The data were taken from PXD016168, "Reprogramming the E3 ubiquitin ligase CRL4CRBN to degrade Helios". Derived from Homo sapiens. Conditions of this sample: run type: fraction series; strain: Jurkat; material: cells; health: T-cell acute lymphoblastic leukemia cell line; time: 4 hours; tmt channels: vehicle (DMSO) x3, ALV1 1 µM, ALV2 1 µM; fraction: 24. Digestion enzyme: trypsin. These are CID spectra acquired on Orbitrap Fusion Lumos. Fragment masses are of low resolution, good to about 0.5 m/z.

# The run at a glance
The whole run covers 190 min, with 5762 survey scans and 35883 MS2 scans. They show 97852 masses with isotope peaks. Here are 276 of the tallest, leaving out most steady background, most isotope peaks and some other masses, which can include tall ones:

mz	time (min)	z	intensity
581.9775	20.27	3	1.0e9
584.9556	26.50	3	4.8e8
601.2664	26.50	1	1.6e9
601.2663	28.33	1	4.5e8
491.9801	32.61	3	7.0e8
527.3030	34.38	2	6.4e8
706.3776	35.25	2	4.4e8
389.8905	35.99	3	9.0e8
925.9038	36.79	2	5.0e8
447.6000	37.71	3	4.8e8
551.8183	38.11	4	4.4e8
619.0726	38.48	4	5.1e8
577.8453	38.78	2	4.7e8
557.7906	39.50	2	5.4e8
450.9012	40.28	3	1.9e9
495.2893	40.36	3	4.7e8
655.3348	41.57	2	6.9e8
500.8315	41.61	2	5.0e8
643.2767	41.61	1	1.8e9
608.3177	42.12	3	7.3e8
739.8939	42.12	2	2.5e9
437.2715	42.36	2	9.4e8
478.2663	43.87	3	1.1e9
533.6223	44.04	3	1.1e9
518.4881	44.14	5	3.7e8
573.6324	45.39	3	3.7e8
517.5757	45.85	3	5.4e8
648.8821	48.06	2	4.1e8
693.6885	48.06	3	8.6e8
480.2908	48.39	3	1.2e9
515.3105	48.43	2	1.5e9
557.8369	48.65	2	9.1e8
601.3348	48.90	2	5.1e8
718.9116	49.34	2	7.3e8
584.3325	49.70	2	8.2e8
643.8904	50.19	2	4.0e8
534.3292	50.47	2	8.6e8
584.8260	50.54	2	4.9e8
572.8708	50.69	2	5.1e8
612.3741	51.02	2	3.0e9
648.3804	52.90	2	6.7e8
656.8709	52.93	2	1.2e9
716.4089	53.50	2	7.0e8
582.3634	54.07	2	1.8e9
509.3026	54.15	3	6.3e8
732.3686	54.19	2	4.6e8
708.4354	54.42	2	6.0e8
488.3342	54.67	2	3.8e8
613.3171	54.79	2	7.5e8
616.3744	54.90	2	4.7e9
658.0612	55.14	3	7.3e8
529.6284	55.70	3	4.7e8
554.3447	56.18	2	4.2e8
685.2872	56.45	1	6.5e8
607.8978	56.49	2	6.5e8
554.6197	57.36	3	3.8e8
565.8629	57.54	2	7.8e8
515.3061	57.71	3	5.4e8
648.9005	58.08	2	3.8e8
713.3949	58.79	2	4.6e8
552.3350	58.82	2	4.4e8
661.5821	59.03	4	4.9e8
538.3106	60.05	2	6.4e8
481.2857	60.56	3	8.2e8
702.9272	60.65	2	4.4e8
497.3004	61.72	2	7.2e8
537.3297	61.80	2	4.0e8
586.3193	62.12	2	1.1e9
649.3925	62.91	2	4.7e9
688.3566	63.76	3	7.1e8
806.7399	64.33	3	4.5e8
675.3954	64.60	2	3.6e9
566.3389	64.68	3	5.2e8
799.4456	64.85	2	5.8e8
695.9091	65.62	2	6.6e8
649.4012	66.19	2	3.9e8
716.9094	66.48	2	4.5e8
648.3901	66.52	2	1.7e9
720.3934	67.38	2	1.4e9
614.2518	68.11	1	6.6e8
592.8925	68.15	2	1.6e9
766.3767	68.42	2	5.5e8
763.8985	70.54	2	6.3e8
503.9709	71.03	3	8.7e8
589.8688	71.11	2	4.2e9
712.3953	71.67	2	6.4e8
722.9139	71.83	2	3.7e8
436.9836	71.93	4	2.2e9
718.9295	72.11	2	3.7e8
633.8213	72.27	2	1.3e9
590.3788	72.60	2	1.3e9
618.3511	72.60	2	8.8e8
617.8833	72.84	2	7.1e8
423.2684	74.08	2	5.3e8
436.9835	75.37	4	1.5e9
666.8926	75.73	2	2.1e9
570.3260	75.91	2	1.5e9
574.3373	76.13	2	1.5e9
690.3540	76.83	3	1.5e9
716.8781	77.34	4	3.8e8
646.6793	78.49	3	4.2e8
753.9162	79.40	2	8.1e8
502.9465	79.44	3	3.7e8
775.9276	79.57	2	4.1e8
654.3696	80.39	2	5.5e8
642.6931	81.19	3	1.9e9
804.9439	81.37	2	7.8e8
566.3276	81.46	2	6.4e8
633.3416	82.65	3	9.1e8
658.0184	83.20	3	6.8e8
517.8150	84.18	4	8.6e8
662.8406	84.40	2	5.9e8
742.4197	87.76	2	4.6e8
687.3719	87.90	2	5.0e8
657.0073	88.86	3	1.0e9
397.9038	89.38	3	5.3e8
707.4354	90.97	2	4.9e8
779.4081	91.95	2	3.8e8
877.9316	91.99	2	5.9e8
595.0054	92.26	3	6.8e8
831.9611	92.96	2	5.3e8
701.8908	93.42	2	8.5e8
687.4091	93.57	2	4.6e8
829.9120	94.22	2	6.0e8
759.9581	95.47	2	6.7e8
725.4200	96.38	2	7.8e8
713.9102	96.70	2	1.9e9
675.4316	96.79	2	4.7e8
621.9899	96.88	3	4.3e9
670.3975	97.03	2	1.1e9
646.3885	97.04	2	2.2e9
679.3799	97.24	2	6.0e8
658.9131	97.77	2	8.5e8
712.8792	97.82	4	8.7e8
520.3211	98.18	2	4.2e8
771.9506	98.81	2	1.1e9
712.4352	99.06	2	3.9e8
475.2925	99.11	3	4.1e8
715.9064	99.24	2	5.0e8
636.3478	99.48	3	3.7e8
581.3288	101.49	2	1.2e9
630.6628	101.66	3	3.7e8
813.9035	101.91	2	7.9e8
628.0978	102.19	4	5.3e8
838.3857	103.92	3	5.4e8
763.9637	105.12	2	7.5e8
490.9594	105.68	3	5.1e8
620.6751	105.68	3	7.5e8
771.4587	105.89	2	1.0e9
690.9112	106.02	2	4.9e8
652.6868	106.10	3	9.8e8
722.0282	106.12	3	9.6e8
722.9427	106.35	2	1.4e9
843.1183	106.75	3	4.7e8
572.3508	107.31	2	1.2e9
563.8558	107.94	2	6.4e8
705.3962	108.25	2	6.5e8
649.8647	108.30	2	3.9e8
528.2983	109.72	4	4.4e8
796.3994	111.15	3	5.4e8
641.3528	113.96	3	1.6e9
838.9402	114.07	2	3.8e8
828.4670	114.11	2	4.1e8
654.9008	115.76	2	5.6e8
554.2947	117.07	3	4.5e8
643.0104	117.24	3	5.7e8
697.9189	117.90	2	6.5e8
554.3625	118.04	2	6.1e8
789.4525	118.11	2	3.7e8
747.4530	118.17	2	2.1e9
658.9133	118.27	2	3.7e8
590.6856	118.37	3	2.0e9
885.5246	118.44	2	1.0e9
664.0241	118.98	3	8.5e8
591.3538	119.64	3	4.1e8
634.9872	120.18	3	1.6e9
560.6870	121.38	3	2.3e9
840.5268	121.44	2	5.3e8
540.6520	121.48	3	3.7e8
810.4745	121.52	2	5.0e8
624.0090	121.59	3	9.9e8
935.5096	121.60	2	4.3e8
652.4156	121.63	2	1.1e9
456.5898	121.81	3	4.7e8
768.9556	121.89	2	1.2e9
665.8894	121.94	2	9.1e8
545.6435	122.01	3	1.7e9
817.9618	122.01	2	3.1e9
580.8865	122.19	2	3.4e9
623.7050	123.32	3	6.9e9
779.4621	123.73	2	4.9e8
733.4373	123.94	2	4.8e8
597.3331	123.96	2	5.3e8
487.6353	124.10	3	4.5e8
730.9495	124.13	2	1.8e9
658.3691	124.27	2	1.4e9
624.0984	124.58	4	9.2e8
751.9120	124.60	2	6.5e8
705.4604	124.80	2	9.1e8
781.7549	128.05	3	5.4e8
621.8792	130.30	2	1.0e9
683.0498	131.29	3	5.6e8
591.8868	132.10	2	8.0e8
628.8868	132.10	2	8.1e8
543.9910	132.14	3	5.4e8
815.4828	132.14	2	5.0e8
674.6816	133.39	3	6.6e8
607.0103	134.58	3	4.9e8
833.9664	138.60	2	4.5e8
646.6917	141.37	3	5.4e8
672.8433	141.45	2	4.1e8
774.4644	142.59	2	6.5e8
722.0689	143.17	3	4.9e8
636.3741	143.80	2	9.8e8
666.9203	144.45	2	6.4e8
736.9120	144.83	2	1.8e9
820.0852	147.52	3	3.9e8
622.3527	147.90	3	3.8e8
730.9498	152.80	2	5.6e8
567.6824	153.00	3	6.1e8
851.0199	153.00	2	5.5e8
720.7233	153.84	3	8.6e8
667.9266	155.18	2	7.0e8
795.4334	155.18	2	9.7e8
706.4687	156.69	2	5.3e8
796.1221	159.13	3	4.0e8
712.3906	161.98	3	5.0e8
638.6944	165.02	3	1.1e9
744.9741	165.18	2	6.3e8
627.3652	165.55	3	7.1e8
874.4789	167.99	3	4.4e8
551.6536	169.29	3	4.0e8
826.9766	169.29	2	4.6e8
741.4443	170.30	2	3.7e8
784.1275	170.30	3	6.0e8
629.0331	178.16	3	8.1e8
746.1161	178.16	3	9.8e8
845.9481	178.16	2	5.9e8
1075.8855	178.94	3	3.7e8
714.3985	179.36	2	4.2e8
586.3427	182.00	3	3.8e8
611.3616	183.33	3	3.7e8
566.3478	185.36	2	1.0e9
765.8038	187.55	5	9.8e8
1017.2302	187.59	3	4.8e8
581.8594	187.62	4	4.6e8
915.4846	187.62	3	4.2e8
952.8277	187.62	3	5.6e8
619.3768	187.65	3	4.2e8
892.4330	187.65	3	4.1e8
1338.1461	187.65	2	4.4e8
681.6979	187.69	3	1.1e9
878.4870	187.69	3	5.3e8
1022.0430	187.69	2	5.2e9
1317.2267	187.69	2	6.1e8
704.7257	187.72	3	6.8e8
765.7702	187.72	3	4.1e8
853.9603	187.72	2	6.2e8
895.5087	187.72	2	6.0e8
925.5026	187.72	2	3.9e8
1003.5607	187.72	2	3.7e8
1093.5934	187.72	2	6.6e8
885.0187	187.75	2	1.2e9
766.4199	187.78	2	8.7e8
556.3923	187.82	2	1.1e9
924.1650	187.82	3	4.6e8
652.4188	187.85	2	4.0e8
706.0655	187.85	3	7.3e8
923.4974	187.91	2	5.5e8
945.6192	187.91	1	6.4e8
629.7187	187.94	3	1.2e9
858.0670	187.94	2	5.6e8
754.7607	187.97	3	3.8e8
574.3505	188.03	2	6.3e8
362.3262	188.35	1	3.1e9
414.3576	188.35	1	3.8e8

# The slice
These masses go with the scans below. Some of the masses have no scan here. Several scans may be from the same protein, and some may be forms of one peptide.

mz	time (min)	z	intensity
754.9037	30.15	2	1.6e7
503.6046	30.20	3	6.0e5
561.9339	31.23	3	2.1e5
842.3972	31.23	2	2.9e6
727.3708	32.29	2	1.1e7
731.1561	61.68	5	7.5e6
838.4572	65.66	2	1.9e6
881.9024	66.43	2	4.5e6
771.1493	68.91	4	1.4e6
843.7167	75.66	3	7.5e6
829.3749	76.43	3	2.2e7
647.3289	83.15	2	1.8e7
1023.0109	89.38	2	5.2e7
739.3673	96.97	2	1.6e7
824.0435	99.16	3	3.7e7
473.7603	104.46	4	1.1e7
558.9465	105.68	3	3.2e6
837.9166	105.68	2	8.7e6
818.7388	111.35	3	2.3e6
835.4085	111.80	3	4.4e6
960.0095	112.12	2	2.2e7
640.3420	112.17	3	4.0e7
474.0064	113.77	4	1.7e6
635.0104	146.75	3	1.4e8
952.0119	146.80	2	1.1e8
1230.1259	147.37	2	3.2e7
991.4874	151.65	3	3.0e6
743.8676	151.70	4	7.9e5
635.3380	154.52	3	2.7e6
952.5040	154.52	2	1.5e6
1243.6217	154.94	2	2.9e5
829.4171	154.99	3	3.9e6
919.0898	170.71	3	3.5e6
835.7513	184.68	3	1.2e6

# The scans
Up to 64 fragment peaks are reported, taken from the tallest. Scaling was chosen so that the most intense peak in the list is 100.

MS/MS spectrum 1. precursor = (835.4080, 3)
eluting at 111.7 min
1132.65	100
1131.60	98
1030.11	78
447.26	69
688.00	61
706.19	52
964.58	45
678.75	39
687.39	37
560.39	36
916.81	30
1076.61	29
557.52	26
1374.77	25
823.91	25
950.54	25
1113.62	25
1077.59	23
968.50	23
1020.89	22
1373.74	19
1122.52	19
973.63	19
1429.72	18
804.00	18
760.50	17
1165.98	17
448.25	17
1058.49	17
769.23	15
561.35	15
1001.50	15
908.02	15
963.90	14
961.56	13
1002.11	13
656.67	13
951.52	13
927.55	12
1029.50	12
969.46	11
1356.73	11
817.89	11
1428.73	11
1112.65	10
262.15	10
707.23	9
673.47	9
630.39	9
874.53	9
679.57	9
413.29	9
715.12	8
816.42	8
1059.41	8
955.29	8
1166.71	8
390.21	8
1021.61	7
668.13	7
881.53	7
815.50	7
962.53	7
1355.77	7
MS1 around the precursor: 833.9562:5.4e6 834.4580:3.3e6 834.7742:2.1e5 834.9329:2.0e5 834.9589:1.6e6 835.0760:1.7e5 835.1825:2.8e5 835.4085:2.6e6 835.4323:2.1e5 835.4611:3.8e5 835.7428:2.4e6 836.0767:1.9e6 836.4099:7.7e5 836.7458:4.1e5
Possible peptides:
  (tmt)-FQSDSSSYPTVDSNSLLGQSR [99%]
Protein: Serine/arginine repetitive matrix protein 2 (SRRM2, Q9UQ35)
Ion assignments: {"262.15": "y2", "390.21": "y3", "447.26": "y4", "448.25": "y4 M+1", "560.39": "y5", "561.35": "y5 M+1", "673.47": "y6", "687.39": "y13^2", "706.19": "b11-18^2", "715.12": "b11^2", "760.50": "y7", "769.23": "y14^2", "874.53": "y8", "881.53": "b6", "916.81": "b15^2", "950.54": "b7-18", "961.56": "y9", "962.53": "y9 M+1", "968.50": "b7", "969.46": "b7 M+1", "1029.50": "b17^2", "1076.61": "y10", "1077.59": "y10 M+1", "1131.60": "b8", "1355.77": "y13-18", "1356.73": "y13-17", "1373.74": "y13", "1428.73": "b11"}

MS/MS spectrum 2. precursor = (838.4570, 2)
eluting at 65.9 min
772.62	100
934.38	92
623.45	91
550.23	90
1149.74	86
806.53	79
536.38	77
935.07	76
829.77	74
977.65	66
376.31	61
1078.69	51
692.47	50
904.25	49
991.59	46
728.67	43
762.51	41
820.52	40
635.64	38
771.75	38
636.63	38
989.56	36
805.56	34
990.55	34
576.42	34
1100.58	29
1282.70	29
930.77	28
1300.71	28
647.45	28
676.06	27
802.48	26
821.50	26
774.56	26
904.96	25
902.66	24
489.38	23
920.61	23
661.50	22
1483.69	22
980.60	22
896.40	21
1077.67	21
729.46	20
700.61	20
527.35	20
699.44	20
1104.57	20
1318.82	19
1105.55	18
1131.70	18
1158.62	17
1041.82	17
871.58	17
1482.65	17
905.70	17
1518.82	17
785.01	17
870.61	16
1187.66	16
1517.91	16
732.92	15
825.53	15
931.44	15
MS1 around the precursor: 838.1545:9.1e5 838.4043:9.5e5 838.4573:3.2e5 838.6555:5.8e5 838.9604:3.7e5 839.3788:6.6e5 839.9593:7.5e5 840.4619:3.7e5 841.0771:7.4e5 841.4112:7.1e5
Possible peptides:
  DGQLIATGSADASIK(tmt) [99%]
Protein: Cleavage stimulation factor subunit 1 (CSTF1, Q05048)
Ion assignments: {"376.31": "y1", "489.38": "y2 or y8^2", "527.35": "b5", "576.42": "y3", "647.45": "y4", "699.44": "b7", "762.51": "y5", "825.53": "b9-18", "829.77": "parent-18^2", "902.66": "y7-18", "920.61": "y7", "977.65": "y8", "1078.69": "y9", "1100.58": "b12", "1131.70": "y10-18", "1149.74": "y10", "1187.66": "b13", "1282.70": "b14-18", "1300.71": "b14"}

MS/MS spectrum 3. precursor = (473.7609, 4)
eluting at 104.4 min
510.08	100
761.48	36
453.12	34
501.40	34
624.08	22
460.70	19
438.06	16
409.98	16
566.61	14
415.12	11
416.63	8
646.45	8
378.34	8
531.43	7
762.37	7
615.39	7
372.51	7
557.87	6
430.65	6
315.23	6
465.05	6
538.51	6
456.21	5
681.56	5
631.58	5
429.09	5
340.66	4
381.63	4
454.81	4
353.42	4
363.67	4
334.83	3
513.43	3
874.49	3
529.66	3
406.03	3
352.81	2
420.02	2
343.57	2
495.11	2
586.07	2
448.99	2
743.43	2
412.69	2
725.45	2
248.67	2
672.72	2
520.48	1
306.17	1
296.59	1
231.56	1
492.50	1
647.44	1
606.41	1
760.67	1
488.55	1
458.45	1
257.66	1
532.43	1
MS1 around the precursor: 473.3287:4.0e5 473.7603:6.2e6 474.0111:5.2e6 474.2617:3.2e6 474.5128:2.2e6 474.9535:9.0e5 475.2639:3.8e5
Possible peptides:
  (tmt)-LSTDDLNSLIAHAHR [99%]
Protein: MICOS complex subunit MIC60 (IMMT, Q16891)
Ion assignments: {"416.63": "y11^3", "438.06": "b6^2", "453.12": "y8^2", "510.08": "y9^2", "513.43": "b3-18", "531.43": "b3", "532.43": "b3 M+1", "538.51": "b8^2", "566.61": "y10^2", "624.08": "y11^2", "646.45": "b4", "647.44": "b4 M+1", "681.56": "y12^2", "761.48": "b5", "762.37": "b5 M+1", "874.49": "b6"}

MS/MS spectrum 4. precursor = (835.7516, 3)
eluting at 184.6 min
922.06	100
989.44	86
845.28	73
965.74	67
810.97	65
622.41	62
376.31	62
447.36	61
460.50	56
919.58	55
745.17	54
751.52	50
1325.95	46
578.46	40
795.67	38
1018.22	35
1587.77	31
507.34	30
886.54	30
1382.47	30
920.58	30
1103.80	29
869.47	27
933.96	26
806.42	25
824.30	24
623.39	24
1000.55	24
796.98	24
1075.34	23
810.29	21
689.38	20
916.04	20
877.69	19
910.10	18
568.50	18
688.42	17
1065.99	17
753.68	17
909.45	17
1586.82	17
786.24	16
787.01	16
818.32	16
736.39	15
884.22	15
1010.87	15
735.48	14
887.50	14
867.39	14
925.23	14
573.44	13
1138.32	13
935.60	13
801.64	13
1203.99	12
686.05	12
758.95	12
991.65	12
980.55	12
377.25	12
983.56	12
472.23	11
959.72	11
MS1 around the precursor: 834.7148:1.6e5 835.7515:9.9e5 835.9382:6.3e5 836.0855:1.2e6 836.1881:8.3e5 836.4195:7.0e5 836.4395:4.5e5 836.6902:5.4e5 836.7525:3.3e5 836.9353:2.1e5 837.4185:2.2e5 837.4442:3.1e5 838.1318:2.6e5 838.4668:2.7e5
Possible peptides:
  EDLNGPFLNQLETDPSLDMK(tmt) [99%]
Protein: Serine/arginine repetitive matrix protein 2 (SRRM2, Q9UQ35)
Ion assignments: {"376.31": "y1", "377.25": "y1 M+1", "460.50": "y6^2", "472.23": "b4", "507.34": "y2", "568.50": "y8^2", "622.41": "y3", "623.39": "y3 M+1", "686.05": "b12^2", "689.38": "y10^2", "735.48": "y4", "736.39": "b13^2", "753.68": "y11^2", "801.64": "y12-18^2", "867.39": "y13^2", "869.47": "b8-17", "919.58": "y6", "920.58": "y6 M+1", "983.56": "b9-17", "989.44": "y15^2", "1000.55": "b9", "1586.82": "b14"}

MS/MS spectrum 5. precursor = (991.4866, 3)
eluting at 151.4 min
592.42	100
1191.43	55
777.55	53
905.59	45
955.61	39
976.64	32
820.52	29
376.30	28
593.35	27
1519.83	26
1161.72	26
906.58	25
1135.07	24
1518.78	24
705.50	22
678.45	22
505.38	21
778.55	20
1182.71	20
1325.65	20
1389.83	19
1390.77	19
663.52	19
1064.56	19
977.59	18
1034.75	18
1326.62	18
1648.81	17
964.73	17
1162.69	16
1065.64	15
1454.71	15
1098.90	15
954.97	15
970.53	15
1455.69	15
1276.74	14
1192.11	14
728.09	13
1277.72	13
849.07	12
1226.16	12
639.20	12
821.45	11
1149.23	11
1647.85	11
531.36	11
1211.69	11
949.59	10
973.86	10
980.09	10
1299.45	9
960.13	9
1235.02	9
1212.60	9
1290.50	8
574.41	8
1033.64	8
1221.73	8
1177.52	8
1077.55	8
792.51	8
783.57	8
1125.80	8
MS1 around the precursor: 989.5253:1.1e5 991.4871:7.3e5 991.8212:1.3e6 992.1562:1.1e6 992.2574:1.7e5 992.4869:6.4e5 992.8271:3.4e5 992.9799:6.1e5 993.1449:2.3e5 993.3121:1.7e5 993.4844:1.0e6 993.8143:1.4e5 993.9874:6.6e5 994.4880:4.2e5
Possible peptides:
  (tmt)-SLTFVQAGQDLEENM(ox)DEDISEK(tmt) [99%]
Protein: NudC domain-containing protein 1 (NUDCD1, Q96RS6)
Ion assignments: {"376.30": "y1", "505.38": "y2", "531.36": "b3", "574.41": "y3-18", "592.42": "y3", "593.35": "y3 M+1", "663.52": "y9^2", "678.45": "b4", "705.50": "y4", "728.09": "y10^2", "777.55": "b5", "778.55": "b5 M+1", "783.57": "y11-18^2", "792.51": "y11^2", "820.52": "y5", "821.45": "y5 M+1", "849.07": "y12^2", "905.59": "b6", "949.59": "y6", "954.97": "b15^2", "970.53": "y14^2", "976.64": "b7", "977.59": "b7 M+1", "1033.64": "b8", "1034.75": "y16^2", "1064.56": "y7", "1065.64": "y7 M+1", "1098.90": "y17^2", "1125.80": "b18-18^2", "1161.72": "b9", "1162.69": "b9 M+1", "1191.43": "b19^2", "1211.69": "y8", "1212.60": "y8 M+1", "1221.73": "y19^2", "1276.74": "b10", "1277.72": "b10 M+1", "1299.45": "b21^2", "1325.65": "y9", "1326.62": "y9 M+1", "1389.83": "b11", "1390.77": "b11 M+1", "1454.71": "y10", "1455.69": "y10 M+1", "1518.78": "b12", "1519.83": "b12 M+1", "1647.85": "b13"}

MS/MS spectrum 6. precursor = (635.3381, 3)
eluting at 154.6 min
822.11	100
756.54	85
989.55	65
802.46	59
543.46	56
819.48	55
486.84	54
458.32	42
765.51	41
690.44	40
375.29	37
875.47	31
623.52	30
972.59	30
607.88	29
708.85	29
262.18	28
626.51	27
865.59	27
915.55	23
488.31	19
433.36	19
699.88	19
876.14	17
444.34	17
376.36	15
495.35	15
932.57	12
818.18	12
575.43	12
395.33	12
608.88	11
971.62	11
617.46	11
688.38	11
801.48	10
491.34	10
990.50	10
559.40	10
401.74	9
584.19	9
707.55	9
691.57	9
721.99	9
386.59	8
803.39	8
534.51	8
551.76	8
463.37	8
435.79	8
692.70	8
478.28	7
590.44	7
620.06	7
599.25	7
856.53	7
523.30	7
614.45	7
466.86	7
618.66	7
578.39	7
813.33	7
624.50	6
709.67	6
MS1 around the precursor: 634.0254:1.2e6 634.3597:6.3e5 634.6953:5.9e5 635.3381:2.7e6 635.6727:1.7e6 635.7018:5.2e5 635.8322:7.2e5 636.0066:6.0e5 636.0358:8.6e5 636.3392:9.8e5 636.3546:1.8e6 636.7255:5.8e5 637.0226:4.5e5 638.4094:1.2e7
Possible peptides:
  (tmt)-TPMENIGLQ(deam)DSLLSR [99%]
Protein: DNA replication licensing factor MCM3 (MCM3, P25205)
Ion assignments: {"262.18": "y2", "375.29": "y3", "466.86": "y8^2", "486.84": "b7^2", "488.31": "y4", "495.35": "y9^2", "534.51": "b8-18^2", "543.46": "b8^2", "551.76": "y10^2", "559.40": "b3", "575.43": "y5", "607.88": "b9^2", "688.38": "b4", "690.44": "y6", "691.57": "y6 M+1", "699.88": "b11-18^2", "708.85": "b11^2", "756.54": "b12-18^2", "765.51": "b12^2", "801.48": "y7-18", "802.46": "b5", "803.39": "b5 M+1", "819.48": "y7", "822.11": "b13^2", "856.53": "b14-18^2", "865.59": "b14^2", "915.55": "b6", "932.57": "y8", "972.59": "b7", "989.55": "y9", "990.50": "y9 M+1"}

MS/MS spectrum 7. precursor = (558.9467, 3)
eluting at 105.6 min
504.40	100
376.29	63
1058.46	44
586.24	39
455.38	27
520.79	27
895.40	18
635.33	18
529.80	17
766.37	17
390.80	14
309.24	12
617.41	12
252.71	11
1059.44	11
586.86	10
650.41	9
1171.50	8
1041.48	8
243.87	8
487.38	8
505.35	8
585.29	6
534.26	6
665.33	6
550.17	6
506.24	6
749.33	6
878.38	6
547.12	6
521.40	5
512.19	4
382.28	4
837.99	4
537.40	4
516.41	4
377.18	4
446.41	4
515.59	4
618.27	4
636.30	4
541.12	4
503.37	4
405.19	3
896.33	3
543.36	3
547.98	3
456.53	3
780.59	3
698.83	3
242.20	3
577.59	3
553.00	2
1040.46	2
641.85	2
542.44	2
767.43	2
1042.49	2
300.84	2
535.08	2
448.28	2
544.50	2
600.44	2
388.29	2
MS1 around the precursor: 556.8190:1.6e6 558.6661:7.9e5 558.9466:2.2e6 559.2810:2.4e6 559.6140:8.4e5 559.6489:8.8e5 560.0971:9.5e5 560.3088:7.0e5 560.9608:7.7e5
Possible peptides:
  YDNLEMEYLQK(tmt) [99%]
Protein: Nuclear pore complex protein Nup133 (NUP133, Q8WUM0)
Ion assignments: {"252.71": "y2^2", "309.24": "y3^2 or b5-18^2", "376.29": "y1", "377.18": "y1 M+1", "390.80": "y4^2", "448.28": "b7^2", "455.38": "y5^2", "487.38": "y2-17", "504.40": "y2", "505.35": "y2 M+1", "520.79": "y6^2 or b8-18^2", "529.80": "b8^2", "585.29": "y7^2", "586.24": "b9^2", "600.44": "y3-17", "617.41": "y3", "635.33": "b5", "636.30": "b5 M+1", "650.41": "b10^2", "698.83": "y9^2", "749.33": "b6-17", "766.37": "b6", "767.43": "b6 M+1", "780.59": "y4", "878.38": "b7-17", "895.40": "b7", "896.33": "b7 M+1", "1058.46": "b8", "1059.44": "b8 M+1", "1171.50": "b9"}

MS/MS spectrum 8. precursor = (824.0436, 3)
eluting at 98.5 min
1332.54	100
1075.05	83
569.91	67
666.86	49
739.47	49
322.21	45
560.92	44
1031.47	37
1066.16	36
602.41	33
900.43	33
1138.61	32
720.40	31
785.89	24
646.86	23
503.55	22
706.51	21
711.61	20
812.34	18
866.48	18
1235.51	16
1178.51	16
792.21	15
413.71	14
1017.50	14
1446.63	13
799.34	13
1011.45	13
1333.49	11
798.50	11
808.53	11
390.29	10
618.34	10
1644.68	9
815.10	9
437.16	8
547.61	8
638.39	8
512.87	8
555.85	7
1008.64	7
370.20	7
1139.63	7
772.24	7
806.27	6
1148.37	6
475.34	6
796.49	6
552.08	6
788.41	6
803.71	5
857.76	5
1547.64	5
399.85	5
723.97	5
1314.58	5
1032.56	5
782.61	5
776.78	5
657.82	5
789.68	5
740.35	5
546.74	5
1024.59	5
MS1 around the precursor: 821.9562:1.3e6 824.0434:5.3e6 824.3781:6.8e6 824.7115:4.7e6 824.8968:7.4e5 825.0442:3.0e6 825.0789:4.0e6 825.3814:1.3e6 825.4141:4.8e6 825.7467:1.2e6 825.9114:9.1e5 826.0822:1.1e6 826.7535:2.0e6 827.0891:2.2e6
Possible peptides:
  (tmt)-C(cam)IVHSPTNPGFMTC(cam)SDDFR [99%]
Protein: Cleavage stimulation factor subunit 1 (CSTF1, Q05048)
Ion assignments: {"322.21": "y2", "370.20": "b4^2", "390.29": "b1", "413.71": "b5^2", "437.16": "y3", "475.34": "a2", "512.87": "b7^2", "569.91": "b8^2", "602.41": "b3", "618.34": "y10^2 or b9^2", "646.86": "b10^2", "657.82": "y11-18^2", "666.86": "y11^2", "711.61": "b11-18^2", "720.40": "b11^2", "723.97": "y12^2", "739.47": "b4", "740.35": "b4 M+1", "785.89": "b12^2", "798.50": "a5", "799.34": "y6", "808.53": "b5-18", "866.48": "y15^2", "900.43": "y7", "1008.64": "b16-18^2", "1017.50": "b16^2", "1024.59": "b7", "1031.47": "y8", "1032.56": "y8 M+1", "1066.16": "b17-18^2", "1075.05": "b17^2", "1138.61": "b8", "1178.51": "y9", "1235.51": "y10", "1314.58": "y11-18", "1332.54": "y11", "1333.49": "y11 M+1", "1446.63": "y12", "1547.64": "y13", "1644.68": "y14"}

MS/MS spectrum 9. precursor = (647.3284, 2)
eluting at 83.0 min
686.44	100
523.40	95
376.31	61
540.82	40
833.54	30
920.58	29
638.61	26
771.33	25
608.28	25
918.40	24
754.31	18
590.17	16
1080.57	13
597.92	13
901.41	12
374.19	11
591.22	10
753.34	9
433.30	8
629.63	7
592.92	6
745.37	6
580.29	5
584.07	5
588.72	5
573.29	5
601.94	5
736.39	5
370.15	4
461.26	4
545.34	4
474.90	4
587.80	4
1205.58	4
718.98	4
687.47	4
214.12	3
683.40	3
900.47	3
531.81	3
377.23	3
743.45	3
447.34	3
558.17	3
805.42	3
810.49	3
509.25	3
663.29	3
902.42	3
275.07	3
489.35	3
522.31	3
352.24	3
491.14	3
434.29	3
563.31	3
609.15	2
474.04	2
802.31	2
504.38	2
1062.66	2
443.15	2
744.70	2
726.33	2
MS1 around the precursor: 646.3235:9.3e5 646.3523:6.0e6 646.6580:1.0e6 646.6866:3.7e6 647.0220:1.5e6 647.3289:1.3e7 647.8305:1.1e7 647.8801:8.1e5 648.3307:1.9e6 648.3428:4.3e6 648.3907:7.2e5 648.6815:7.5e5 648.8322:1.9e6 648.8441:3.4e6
Possible peptides:
  VNC(cam)SFYFK(tmt) [99%]
Protein: Splicing factor U2AF 35 kDa subunit (U2AF1, Q01081) (or a close relative)
Ion assignments: {"214.12": "b2", "374.19": "b3", "376.31": "y1", "377.23": "y1 M+1", "443.15": "b4-18", "461.26": "b4", "523.40": "y2", "540.82": "y6^2", "580.29": "a5", "590.17": "b5-18", "597.92": "y7^2", "608.28": "b5", "609.15": "b5 M+1", "638.61": "parent-18^2", "686.44": "y3", "687.47": "y3 M+1", "753.34": "b6-18", "754.31": "b6-17", "771.33": "b6", "833.54": "y4", "900.47": "b7-18", "901.41": "b7-17", "902.42": "b7-17 M+1", "918.40": "b7", "920.58": "y5", "1080.57": "y6"}

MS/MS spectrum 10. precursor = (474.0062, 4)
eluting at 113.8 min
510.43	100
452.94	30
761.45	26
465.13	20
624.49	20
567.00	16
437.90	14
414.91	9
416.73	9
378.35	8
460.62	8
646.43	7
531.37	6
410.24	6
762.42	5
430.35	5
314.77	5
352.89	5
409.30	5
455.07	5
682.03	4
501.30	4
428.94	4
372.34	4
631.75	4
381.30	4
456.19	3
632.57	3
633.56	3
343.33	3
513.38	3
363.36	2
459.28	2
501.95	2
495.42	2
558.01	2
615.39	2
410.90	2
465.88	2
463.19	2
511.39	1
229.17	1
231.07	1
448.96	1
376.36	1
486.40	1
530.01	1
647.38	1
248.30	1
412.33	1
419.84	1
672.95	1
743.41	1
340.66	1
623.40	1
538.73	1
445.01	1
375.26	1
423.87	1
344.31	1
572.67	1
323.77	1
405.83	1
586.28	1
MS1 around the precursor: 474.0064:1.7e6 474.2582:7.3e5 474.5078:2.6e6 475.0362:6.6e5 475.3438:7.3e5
Relative to scan 3, the neutral mass is about 0.98 Da heavier. Recurring here: scan 3's b5, b6^2, y8^2, y9^2, y10^2, y11^2, y11^3 and y12^2.
Possible peptides:
  (tmt)-LSTDDLN(deam)SLIAHAHR [98%]
Protein: MICOS complex subunit MIC60 (IMMT, Q16891)
Ion assignments: {"343.33": "b1", "378.35": "y10^3", "409.30": "y7^2", "416.73": "y11^3", "430.35": "b2", "437.90": "b6^2", "452.94": "y8^2", "510.43": "y9^2", "513.38": "b3-18", "531.37": "b3", "567.00": "y10^2", "624.49": "y11^2", "646.43": "b4", "647.38": "b4 M+1", "682.03": "y12^2", "761.45": "b5", "762.42": "b5 M+1"}

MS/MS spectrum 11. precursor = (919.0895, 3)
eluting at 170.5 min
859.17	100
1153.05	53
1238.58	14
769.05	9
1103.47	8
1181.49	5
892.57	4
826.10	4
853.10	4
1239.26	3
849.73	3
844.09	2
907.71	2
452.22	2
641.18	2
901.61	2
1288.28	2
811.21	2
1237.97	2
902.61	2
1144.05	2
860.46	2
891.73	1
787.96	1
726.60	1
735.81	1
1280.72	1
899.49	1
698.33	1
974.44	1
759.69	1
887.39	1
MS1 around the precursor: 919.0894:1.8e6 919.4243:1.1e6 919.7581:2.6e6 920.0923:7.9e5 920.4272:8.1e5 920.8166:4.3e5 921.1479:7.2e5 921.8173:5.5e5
Possible peptides:
  (tmt)-YGEVEEMNVC(cam)DNLGDHLVGNVY [80%]
  none of these [20%]
Protein: Splicing factor U2AF 35 kDa subunit (U2AF1, Q01081), if the peptide is right
Ion assignments: {"769.05": "b11-18^2 or b18^3", "1103.47": "b17^2", "1181.49": "b8"}

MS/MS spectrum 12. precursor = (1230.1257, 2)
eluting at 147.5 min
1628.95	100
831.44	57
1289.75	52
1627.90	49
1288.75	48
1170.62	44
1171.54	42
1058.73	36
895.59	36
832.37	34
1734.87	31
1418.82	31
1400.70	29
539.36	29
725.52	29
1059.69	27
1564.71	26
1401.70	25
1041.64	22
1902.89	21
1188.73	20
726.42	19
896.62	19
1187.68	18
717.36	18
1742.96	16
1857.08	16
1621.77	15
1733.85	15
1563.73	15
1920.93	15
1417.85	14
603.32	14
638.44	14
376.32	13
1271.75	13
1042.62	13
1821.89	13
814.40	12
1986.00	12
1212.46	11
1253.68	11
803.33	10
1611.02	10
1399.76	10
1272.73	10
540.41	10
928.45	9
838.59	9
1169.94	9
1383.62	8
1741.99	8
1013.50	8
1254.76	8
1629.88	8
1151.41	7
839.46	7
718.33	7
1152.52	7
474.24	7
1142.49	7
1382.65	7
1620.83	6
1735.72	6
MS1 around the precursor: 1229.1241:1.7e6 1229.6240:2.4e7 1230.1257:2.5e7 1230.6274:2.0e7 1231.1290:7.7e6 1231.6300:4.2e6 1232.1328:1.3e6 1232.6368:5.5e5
Possible peptides:
  (tmt)-DEENNPLETEYGLSVYK(tmt) as its M+1 isotope [95%]
Protein: DNA replication licensing factor MCM3 (MCM3, P25205)
Ion assignments: {"376.32": "y1", "474.24": "b2", "539.36": "y2", "540.41": "y2 M+1", "603.32": "b3", "638.44": "y3", "717.36": "b4", "718.33": "b4 M+1", "725.52": "y4", "814.40": "b5-17", "831.44": "b5", "832.37": "b5 M+1", "838.59": "y5", "895.59": "y6", "896.62": "y6 M+1", "928.45": "b6", "1013.50": "a7", "1041.64": "b7 or y7-17", "1058.73": "y7", "1059.69": "y7 M+1", "1142.49": "a8", "1170.62": "b8", "1187.68": "y8", "1253.68": "b9-18", "1271.75": "b9 or y9-17", "1288.75": "y9", "1382.65": "b10-18", "1383.62": "b10-17", "1399.76": "y10-18", "1400.70": "b10", "1401.70": "b10 M+1", "1417.85": "y10", "1563.73": "b11", "1620.83": "b12", "1627.90": "y12", "1733.85": "b13", "1741.99": "y13", "1902.89": "b15-17"}

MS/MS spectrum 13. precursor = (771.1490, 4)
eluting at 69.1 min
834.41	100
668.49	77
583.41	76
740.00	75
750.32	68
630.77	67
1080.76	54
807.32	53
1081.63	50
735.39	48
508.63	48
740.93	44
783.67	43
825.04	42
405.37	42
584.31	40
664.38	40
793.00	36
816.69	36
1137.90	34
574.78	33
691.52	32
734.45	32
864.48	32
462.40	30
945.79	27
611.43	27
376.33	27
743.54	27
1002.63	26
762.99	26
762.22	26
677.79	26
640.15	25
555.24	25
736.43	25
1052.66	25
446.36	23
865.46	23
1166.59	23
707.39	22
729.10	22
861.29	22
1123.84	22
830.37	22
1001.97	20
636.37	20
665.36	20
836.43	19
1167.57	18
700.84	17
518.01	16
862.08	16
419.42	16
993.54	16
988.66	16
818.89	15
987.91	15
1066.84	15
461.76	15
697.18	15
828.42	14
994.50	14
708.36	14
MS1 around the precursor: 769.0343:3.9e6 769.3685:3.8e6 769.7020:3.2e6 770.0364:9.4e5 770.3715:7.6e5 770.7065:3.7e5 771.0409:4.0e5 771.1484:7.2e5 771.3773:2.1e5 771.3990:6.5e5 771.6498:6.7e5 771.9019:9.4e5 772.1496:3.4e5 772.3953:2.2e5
Possible peptides:
  (tmt)-TDHPEIGEGK(tmt)PTPALSEEAS(fo)SSSIR [30%]
  (tmt)-TDHPEIGEGK(tmt)PTPALSEEASS(fo)SSIR [30%]
  (tmt)-TDHPEIGEGK(tmt)PTPALSEEASSS(fo)SIR [10%]
  (tmt)-TDHPEIGEGK(tmt)PTPALSEEASSSS(fo)IR [10%]
  none of these [20%]
Protein: MICOS complex subunit MIC60 (IMMT, Q16891), if the peptide is right
Ion assignments under the best match: {"405.37": "b5^2", "446.36": "b2", "461.76": "b6^2", "462.40": "y4", "583.41": "b3", "664.38": "y6", "665.36": "y6 M+1", "735.39": "y7", "736.43": "y7 M+1", "762.22": "b10^2", "861.29": "b12^2", "864.48": "y8", "987.91": "y17^2", "993.54": "y9", "1001.97": "b15^2", "1080.76": "y19^2"}

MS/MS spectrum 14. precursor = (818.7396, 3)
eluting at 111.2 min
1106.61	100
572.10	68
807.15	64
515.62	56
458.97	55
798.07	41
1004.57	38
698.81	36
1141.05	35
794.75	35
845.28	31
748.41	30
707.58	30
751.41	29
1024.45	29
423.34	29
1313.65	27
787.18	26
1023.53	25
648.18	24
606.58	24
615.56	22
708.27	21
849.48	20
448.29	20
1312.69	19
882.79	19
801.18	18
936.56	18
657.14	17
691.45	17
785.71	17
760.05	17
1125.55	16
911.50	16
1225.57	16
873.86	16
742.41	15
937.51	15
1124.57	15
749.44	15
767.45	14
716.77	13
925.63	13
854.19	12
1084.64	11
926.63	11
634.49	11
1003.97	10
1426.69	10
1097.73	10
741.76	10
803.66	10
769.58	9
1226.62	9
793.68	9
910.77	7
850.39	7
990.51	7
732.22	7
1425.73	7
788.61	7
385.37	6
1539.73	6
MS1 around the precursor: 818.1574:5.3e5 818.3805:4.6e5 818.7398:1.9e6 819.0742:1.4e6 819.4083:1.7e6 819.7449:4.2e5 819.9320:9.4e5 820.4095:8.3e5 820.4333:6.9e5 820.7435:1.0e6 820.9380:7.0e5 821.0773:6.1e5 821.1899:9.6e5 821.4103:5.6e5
Possible peptides:
  (tmt)-GGNSYHALLSTTSSTGGWC(cam)IR [99%]
Protein: Zinc finger and BTB domain-containing protein 9 (ZBTB9, Q96C00)
Ion assignments: {"423.34": "b6^2", "448.29": "y3", "458.97": "b7^2", "515.62": "b8^2", "572.10": "b9^2", "606.58": "b10-18^2", "615.56": "b10^2", "634.49": "y4", "657.14": "y12^2 or b11-18^2", "691.45": "y5", "707.58": "b12-18^2", "716.77": "b12^2", "748.41": "y6", "749.44": "y6 M+1", "760.05": "b13^2", "803.66": "b14^2", "849.48": "y7", "850.39": "y7 M+1", "854.19": "b15^2", "882.79": "b16^2", "910.77": "b17^2", "936.56": "y8", "1003.97": "b18^2", "1023.53": "y9", "1124.57": "y10", "1125.55": "b9-17", "1141.05": "b20^2", "1225.57": "y11", "1226.62": "y11 M+1", "1312.69": "y12", "1425.73": "y13"}

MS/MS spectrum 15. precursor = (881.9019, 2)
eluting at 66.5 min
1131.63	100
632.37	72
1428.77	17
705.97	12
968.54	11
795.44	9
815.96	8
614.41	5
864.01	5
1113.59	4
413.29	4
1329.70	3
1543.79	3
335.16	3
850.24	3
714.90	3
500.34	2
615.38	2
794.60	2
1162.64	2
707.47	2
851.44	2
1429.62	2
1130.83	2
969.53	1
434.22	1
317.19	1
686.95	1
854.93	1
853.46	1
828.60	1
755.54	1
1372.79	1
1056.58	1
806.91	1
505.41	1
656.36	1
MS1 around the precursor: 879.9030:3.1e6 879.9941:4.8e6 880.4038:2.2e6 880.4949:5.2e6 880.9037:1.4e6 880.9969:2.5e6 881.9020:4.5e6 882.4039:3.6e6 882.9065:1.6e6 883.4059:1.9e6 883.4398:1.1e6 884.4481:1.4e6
Relative to scan 1, the neutral mass is about 741.41 Da lighter. The peaks in common include that scan's b7, b8 and b11. Shifted by that mass: scan 1's y10 to 335.16 (y3 here), y13 to 632.37 (y6 here).
Possible peptides:
  (tmt)-FQSDSSSYPTVDSN [99%]
Protein: Serine/arginine repetitive matrix protein 2 (SRRM2, Q9UQ35)
Ion assignments: {"335.16": "y3", "505.41": "b2", "614.41": "y6-18", "632.37": "y6", "707.47": "b4", "794.60": "b5", "795.44": "y7", "968.54": "b7", "1113.59": "b8-18", "1131.63": "b8", "1329.70": "b10", "1428.77": "b11", "1429.62": "b11 M+1", "1543.79": "b12"}

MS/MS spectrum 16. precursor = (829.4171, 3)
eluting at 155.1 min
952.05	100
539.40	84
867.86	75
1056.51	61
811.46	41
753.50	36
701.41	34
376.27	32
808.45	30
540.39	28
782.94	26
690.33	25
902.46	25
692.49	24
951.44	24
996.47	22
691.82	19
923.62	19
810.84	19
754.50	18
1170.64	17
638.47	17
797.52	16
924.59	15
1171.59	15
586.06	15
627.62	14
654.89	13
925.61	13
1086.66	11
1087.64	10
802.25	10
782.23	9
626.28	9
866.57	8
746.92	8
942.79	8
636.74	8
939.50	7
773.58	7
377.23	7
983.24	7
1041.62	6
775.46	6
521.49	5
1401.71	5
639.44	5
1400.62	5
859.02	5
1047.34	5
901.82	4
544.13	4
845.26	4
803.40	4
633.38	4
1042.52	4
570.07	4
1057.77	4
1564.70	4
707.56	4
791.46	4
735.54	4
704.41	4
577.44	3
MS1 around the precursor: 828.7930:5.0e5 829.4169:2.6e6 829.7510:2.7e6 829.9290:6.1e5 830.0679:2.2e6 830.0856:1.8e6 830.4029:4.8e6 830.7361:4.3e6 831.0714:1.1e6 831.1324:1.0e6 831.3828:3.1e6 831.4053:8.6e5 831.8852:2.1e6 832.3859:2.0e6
Possible peptides:
  (tmt)-DEENNPLETEYGLS(fo)VYK(tmt) [90%]
Protein: DNA replication licensing factor MCM3 (MCM3, P25205)
Ion assignments: {"376.27": "y1", "377.23": "y1 M+1", "539.40": "y2", "540.39": "y2 M+1", "586.06": "b8^2", "627.62": "b9-18^2", "638.47": "y3", "639.44": "y3 M+1", "691.82": "b10-18^2", "735.54": "y4-18", "753.50": "y4", "754.50": "y4 M+1", "773.58": "b11-18^2", "782.23": "b11^2", "810.84": "b12^2", "866.57": "y5", "867.86": "b13^2", "923.62": "y6", "942.79": "y14^2", "1041.62": "b7", "1042.52": "b7 M+1", "1086.66": "y7", "1170.64": "b8", "1171.59": "b8 M+1", "1400.62": "b10", "1401.71": "b10 M+1"}

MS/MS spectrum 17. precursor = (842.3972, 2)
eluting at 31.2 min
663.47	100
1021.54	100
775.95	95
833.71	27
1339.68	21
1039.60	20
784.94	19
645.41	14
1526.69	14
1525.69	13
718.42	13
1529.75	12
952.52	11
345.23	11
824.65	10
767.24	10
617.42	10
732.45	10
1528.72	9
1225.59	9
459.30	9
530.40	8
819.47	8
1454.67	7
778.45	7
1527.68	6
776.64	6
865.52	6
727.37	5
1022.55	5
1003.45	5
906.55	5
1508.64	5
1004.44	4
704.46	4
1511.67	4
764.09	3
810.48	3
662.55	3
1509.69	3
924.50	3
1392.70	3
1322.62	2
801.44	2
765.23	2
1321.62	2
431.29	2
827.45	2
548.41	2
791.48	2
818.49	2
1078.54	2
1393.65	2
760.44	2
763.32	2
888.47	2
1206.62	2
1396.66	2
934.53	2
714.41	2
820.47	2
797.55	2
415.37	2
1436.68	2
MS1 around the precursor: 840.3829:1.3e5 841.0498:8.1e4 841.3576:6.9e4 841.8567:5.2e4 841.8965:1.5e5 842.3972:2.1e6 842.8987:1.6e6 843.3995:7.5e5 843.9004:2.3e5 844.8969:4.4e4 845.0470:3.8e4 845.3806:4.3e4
Possible peptides:
  (tmt)-DNWSSSDGK(tmt)DD [99%]
Protein: Nuclear pore complex protein Nup133 (NUP133, Q8WUM0)
Ion assignments: {"345.23": "b1", "431.29": "a2", "459.30": "b2", "617.42": "a3", "645.41": "b3", "663.47": "y4", "704.46": "a4", "714.41": "b4-18", "718.42": "b9^2", "732.45": "b4", "760.44": "y5-18", "775.95": "b10^2", "778.45": "y5", "791.48": "a5", "801.44": "b5-18", "819.47": "b5", "820.47": "b5 M+1", "833.71": "parent-18^2", "865.52": "y6", "888.47": "b6-18", "906.55": "b6", "934.53": "y7-18", "952.52": "y7", "1003.45": "b7-18", "1021.54": "b7", "1039.60": "y8", "1078.54": "b8", "1225.59": "y9", "1321.62": "y10-18", "1322.62": "y10-17", "1339.68": "y10"}

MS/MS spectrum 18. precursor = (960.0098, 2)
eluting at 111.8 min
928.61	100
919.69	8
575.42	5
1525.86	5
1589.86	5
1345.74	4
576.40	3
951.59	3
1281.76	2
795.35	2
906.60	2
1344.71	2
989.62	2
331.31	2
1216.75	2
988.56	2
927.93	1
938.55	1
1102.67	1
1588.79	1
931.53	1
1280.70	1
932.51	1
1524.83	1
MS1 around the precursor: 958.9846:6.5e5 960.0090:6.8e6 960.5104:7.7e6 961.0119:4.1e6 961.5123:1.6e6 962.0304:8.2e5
Possible peptides:
  (tmt)-TPM(ox)ENIGLQDSLLSR [90%]
Protein: DNA replication licensing factor MCM3 (MCM3, P25205)
Ion assignments: {"331.31": "b1", "795.35": "y14^2"}

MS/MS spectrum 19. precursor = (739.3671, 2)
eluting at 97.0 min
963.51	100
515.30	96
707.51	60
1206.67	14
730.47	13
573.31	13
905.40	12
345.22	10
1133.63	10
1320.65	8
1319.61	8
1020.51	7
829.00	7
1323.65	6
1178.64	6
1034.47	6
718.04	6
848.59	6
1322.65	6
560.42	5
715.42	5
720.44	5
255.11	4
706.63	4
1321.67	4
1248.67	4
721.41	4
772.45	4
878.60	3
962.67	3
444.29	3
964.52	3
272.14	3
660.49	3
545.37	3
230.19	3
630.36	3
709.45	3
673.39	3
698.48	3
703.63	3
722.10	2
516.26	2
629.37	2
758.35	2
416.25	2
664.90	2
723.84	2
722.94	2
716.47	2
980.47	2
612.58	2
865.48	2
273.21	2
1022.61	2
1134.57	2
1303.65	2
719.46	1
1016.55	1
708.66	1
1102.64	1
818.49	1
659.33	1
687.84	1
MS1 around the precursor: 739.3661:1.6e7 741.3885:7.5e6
Possible peptides:
  (tmt)-DVEFQDGWPR [99%]
Protein: Signal-induced proliferation-associated 1-like protein 3 (SIPA1L3, O60292)
Ion assignments: {"255.11": "y2-17", "272.14": "y2", "345.22": "b1", "444.29": "b2", "515.30": "y4", "516.26": "y4 M+1", "545.37": "a3", "573.31": "b3", "630.36": "y5", "720.44": "b4", "730.47": "parent-18^2", "848.59": "b5", "905.40": "y7", "963.51": "b6", "964.52": "b6 M+1", "1020.51": "b7", "1034.47": "y8", "1133.63": "y9", "1134.57": "y9 M+1", "1178.64": "a8", "1206.67": "b8", "1303.65": "b9"}

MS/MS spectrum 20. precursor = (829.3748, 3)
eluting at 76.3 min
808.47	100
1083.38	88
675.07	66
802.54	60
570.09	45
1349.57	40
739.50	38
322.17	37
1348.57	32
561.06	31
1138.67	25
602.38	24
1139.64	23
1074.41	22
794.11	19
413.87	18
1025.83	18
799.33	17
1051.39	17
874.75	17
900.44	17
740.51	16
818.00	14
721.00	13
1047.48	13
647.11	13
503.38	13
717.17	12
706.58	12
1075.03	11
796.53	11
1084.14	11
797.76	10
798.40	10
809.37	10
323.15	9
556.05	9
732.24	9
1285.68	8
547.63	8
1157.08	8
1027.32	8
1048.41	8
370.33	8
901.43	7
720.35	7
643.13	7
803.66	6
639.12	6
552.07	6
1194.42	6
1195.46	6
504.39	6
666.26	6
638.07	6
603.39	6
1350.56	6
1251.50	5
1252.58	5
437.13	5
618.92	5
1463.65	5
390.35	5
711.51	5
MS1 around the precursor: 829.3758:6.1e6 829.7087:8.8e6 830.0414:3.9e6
Against scan 8, the neutral mass is about 15.99 Da heavier. Recurring here: scan 8's b8, b8^2, b10^2, b11^2, y2, y3, y6 and y7. Moved by the same mass, divided by the ion's charge: that scan's b12^2 to 794.11, b16^2 to 1025.83, b17^2 to 1083.38, y8 to 1047.48, y9 to 1194.42.
Possible peptides:
  (tmt)-C(cam)IVHSPTNPGFM(ox)TC(cam)SDDFR [99%]
Protein: Cleavage stimulation factor subunit 1 (CSTF1, Q05048)
Ion assignments: {"322.17": "y2", "370.33": "b4^2", "390.35": "b1", "413.87": "b5^2", "437.13": "y3", "503.38": "b2", "504.39": "b2 M+1", "570.09": "b8^2", "602.38": "b3", "603.39": "b3 M+1", "638.07": "b10-18^2", "647.11": "b10^2", "675.07": "y11^2", "720.35": "b11^2", "732.24": "y12^2", "739.50": "b4", "740.51": "b4 M+1", "794.11": "b12^2", "799.33": "y6", "808.47": "b5-18", "809.37": "b5-18 M+1", "874.75": "y15^2", "900.44": "y7", "901.43": "y7 M+1", "1025.83": "b16^2", "1047.48": "y8", "1048.41": "y8 M+1", "1083.38": "b17^2", "1138.67": "b8", "1194.42": "y9", "1195.46": "y9 M+1", "1251.50": "y10", "1252.58": "y10 M+1", "1348.57": "y11"}

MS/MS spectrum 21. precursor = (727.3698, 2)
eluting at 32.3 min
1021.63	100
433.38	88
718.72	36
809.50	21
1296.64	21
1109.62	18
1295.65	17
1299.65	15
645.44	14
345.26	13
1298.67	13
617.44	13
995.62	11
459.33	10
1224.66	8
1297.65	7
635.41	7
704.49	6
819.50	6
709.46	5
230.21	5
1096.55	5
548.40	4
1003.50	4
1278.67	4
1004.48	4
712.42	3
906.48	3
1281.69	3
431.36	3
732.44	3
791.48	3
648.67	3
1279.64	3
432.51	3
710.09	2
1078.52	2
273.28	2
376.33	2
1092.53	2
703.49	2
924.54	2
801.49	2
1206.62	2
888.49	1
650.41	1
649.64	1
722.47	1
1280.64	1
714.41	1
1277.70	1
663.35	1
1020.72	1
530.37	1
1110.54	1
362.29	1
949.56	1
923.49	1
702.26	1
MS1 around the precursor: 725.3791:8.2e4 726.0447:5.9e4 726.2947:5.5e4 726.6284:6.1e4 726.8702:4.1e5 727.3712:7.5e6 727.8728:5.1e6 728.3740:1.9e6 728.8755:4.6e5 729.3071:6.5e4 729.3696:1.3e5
Against scan 17, this peptide measures about 230.05 Da lighter. The peaks in common include scan 17's b1, b2, b3, b4, b5, b6, b7 and b8. Moved by the same mass: that scan's y4 to 433.38 (y2 here), y5 to 548.40 (y3 here), y6 to 635.41 (y4 here), y8 to 809.50 (y6 here), y9 to 995.62 (y7 here).
Possible peptides:
  (tmt)-DNWSSSDGK(tmt) [99%]
Protein: Nuclear pore complex protein Nup133 (NUP133, Q8WUM0)
Ion assignments: {"345.26": "b1", "376.33": "y1", "431.36": "a2", "433.38": "y2", "459.33": "b2", "548.40": "y3", "617.44": "a3", "635.41": "y4", "645.44": "b3", "714.41": "b4-18", "718.72": "parent-18^2", "732.44": "b4", "801.49": "b5-18", "809.50": "y6", "819.50": "b5", "888.49": "b6-18", "906.48": "b6", "995.62": "y7", "1003.50": "b7-18", "1021.63": "b7", "1078.52": "b8", "1092.53": "y8-17", "1109.62": "y8", "1110.54": "y8 M+1"}

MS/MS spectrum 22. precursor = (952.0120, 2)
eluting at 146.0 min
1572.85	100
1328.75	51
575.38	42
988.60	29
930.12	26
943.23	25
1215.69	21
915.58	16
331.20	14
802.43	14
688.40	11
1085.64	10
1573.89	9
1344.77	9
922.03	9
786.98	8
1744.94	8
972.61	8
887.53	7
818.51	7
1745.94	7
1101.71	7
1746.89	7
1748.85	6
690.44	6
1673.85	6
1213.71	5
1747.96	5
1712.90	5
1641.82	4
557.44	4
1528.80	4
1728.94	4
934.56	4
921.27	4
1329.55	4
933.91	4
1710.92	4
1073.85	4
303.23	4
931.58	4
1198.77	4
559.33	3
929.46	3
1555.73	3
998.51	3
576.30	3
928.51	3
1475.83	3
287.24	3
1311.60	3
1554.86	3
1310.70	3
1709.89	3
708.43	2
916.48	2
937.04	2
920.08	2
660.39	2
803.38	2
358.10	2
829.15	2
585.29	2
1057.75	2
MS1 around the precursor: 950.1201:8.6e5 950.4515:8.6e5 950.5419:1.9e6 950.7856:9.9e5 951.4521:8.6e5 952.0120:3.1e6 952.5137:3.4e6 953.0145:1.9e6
Against scan 6, the neutral mass is about 0.98 Da lighter. Shared peaks include that scan's b3, b4, b5, b6, b7, y5 and y6.
Possible peptides:
  (tmt)-TPMENIGLQDSLLSR [99%]
Protein: DNA replication licensing factor MCM3 (MCM3, P25205)
Ion assignments: {"303.23": "a1", "331.20": "b1", "557.44": "y5-18", "559.33": "b3", "575.38": "y5", "576.30": "y5 M+1", "660.39": "a4", "688.40": "b4", "690.44": "y6", "786.98": "y14^2", "802.43": "b5", "803.38": "b5 M+1", "818.51": "y7", "887.53": "a6", "915.58": "b6", "916.48": "b6 M+1", "931.58": "y8", "943.23": "parent-18^2", "972.61": "b7", "988.60": "y9", "1085.64": "b8", "1101.71": "y10", "1198.77": "y11-17", "1213.71": "b9", "1215.69": "y11", "1310.70": "b10-18", "1311.60": "b10-17", "1328.75": "b10", "1344.77": "y12", "1475.83": "y13", "1528.80": "b12", "1554.86": "y14-18", "1572.85": "y14", "1573.89": "y14 M+1", "1641.82": "b13", "1710.92": "b14-18", "1728.94": "b14"}

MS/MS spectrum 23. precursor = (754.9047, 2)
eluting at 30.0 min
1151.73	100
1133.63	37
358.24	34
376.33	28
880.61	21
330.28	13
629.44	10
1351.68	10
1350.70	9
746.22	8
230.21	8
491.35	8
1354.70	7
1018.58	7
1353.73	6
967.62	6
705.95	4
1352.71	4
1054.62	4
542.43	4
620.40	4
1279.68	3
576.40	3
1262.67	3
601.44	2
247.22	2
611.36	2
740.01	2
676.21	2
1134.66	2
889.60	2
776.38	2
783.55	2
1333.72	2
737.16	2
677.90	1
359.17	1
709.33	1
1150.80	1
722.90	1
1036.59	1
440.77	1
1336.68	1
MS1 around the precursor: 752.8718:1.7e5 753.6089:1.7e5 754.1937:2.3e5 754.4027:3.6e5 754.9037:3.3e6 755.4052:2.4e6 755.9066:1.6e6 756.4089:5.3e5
Possible peptides:
  (tmt)-QPSSPYEDK(tmt) [99%]
Protein: Serine/arginine repetitive matrix protein 2 (SRRM2, Q9UQ35)
Ion assignments: {"330.28": "a1", "358.24": "b1", "359.17": "b1 M+1", "376.33": "y1", "491.35": "y2", "542.43": "b3", "576.40": "y8^2", "601.44": "a4", "611.36": "b4-18", "620.40": "y3", "629.44": "b4", "746.22": "parent-18^2", "880.61": "y5", "889.60": "b6", "967.62": "y6", "1018.58": "b7", "1036.59": "y7-18", "1054.62": "y7", "1133.63": "b8", "1151.73": "y8"}

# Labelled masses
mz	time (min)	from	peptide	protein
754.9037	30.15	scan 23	(tmt)-QPSSPYEDK(tmt)	SRRM2
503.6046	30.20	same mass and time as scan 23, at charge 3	(tmt)-QPSSPYEDK(tmt)	SRRM2
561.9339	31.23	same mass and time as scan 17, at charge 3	(tmt)-DNWSSSDGK(tmt)DD	NUP133
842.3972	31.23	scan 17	(tmt)-DNWSSSDGK(tmt)DD	NUP133
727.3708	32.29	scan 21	(tmt)-DNWSSSDGK(tmt)	NUP133
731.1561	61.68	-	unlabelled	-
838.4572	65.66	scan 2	DGQLIATGSADASIK(tmt)	CSTF1
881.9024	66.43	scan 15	(tmt)-FQSDSSSYPTVDSN	SRRM2
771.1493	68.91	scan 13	(tmt)-TDHPEIGEGK(tmt)PTPALSEEAS(fo)SSSIR (only a guess)	IMMT, if the peptide is right
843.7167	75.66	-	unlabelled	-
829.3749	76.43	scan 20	(tmt)-C(cam)IVHSPTNPGFM(ox)TC(cam)SDDFR	CSTF1
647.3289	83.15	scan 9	VNC(cam)SFYFK(tmt)	U2AF1 (or a close relative)
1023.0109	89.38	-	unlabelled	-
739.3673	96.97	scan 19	(tmt)-DVEFQDGWPR	SIPA1L3
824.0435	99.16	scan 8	(tmt)-C(cam)IVHSPTNPGFMTC(cam)SDDFR	CSTF1
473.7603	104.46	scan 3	(tmt)-LSTDDLNSLIAHAHR	IMMT
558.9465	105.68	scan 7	YDNLEMEYLQK(tmt)	NUP133
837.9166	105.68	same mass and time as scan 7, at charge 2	YDNLEMEYLQK(tmt)	NUP133
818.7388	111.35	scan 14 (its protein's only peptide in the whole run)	(tmt)-GGNSYHALLSTTSSTGGWC(cam)IR	ZBTB9 (rests on one peptide)
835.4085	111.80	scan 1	(tmt)-FQSDSSSYPTVDSNSLLGQSR	SRRM2
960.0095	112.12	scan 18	(tmt)-TPM(ox)ENIGLQDSLLSR	MCM3
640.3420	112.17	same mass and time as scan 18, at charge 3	(tmt)-TPM(ox)ENIGLQDSLLSR	MCM3
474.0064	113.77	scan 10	(tmt)-LSTDDLN(deam)SLIAHAHR	IMMT
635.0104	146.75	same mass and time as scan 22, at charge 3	(tmt)-TPMENIGLQDSLLSR	MCM3
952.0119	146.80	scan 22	(tmt)-TPMENIGLQDSLLSR	MCM3
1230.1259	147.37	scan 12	(tmt)-DEENNPLETEYGLSVYK(tmt) as its M+1 isotope	MCM3
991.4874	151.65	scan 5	(tmt)-SLTFVQAGQDLEENM(ox)DEDISEK(tmt)	NUDCD1
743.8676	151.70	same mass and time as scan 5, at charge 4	(tmt)-SLTFVQAGQDLEENM(ox)DEDISEK(tmt)	NUDCD1
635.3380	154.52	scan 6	(tmt)-TPMENIGLQ(deam)DSLLSR	MCM3
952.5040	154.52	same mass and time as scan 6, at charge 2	(tmt)-TPMENIGLQ(deam)DSLLSR	MCM3
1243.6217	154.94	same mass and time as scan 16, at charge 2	(tmt)-DEENNPLETEYGLS(fo)VYK(tmt)	MCM3
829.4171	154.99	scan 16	(tmt)-DEENNPLETEYGLS(fo)VYK(tmt)	MCM3
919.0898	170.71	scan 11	(tmt)-YGEVEEMNVC(cam)DNLGDHLVGNVY (uncertain)	U2AF1, if the peptide is right
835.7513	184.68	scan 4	EDLNGPFLNQLETDPSLDMK(tmt)	SRRM2

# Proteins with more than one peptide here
- Scans 1, 4, 15 and 23: 4 peptides of Serine/arginine repetitive matrix protein 2 (SRRM2, Q9UQ35). These scans cover residues 330-338, 1138-1158 and 1353-1372 of its 2752 residues.
- Scans 2, 8 and 20: 2 peptides of Cleavage stimulation factor subunit 1 (CSTF1, Q05048). These scans cover residues 119-133 and 402-420 of its 431 residues.
- Scans 6, 12, 16, 18 and 22: 2 peptides of DNA replication licensing factor MCM3 (MCM3, P25205). These scans cover residues 178-194 and 464-478 of its 808 residues.
- Scans 7, 17 and 21: 3 peptides of Nuclear pore complex protein Nup133 (NUP133, Q8WUM0). These scans cover residues 832-842 and 1081-1091 of its 1156 residues.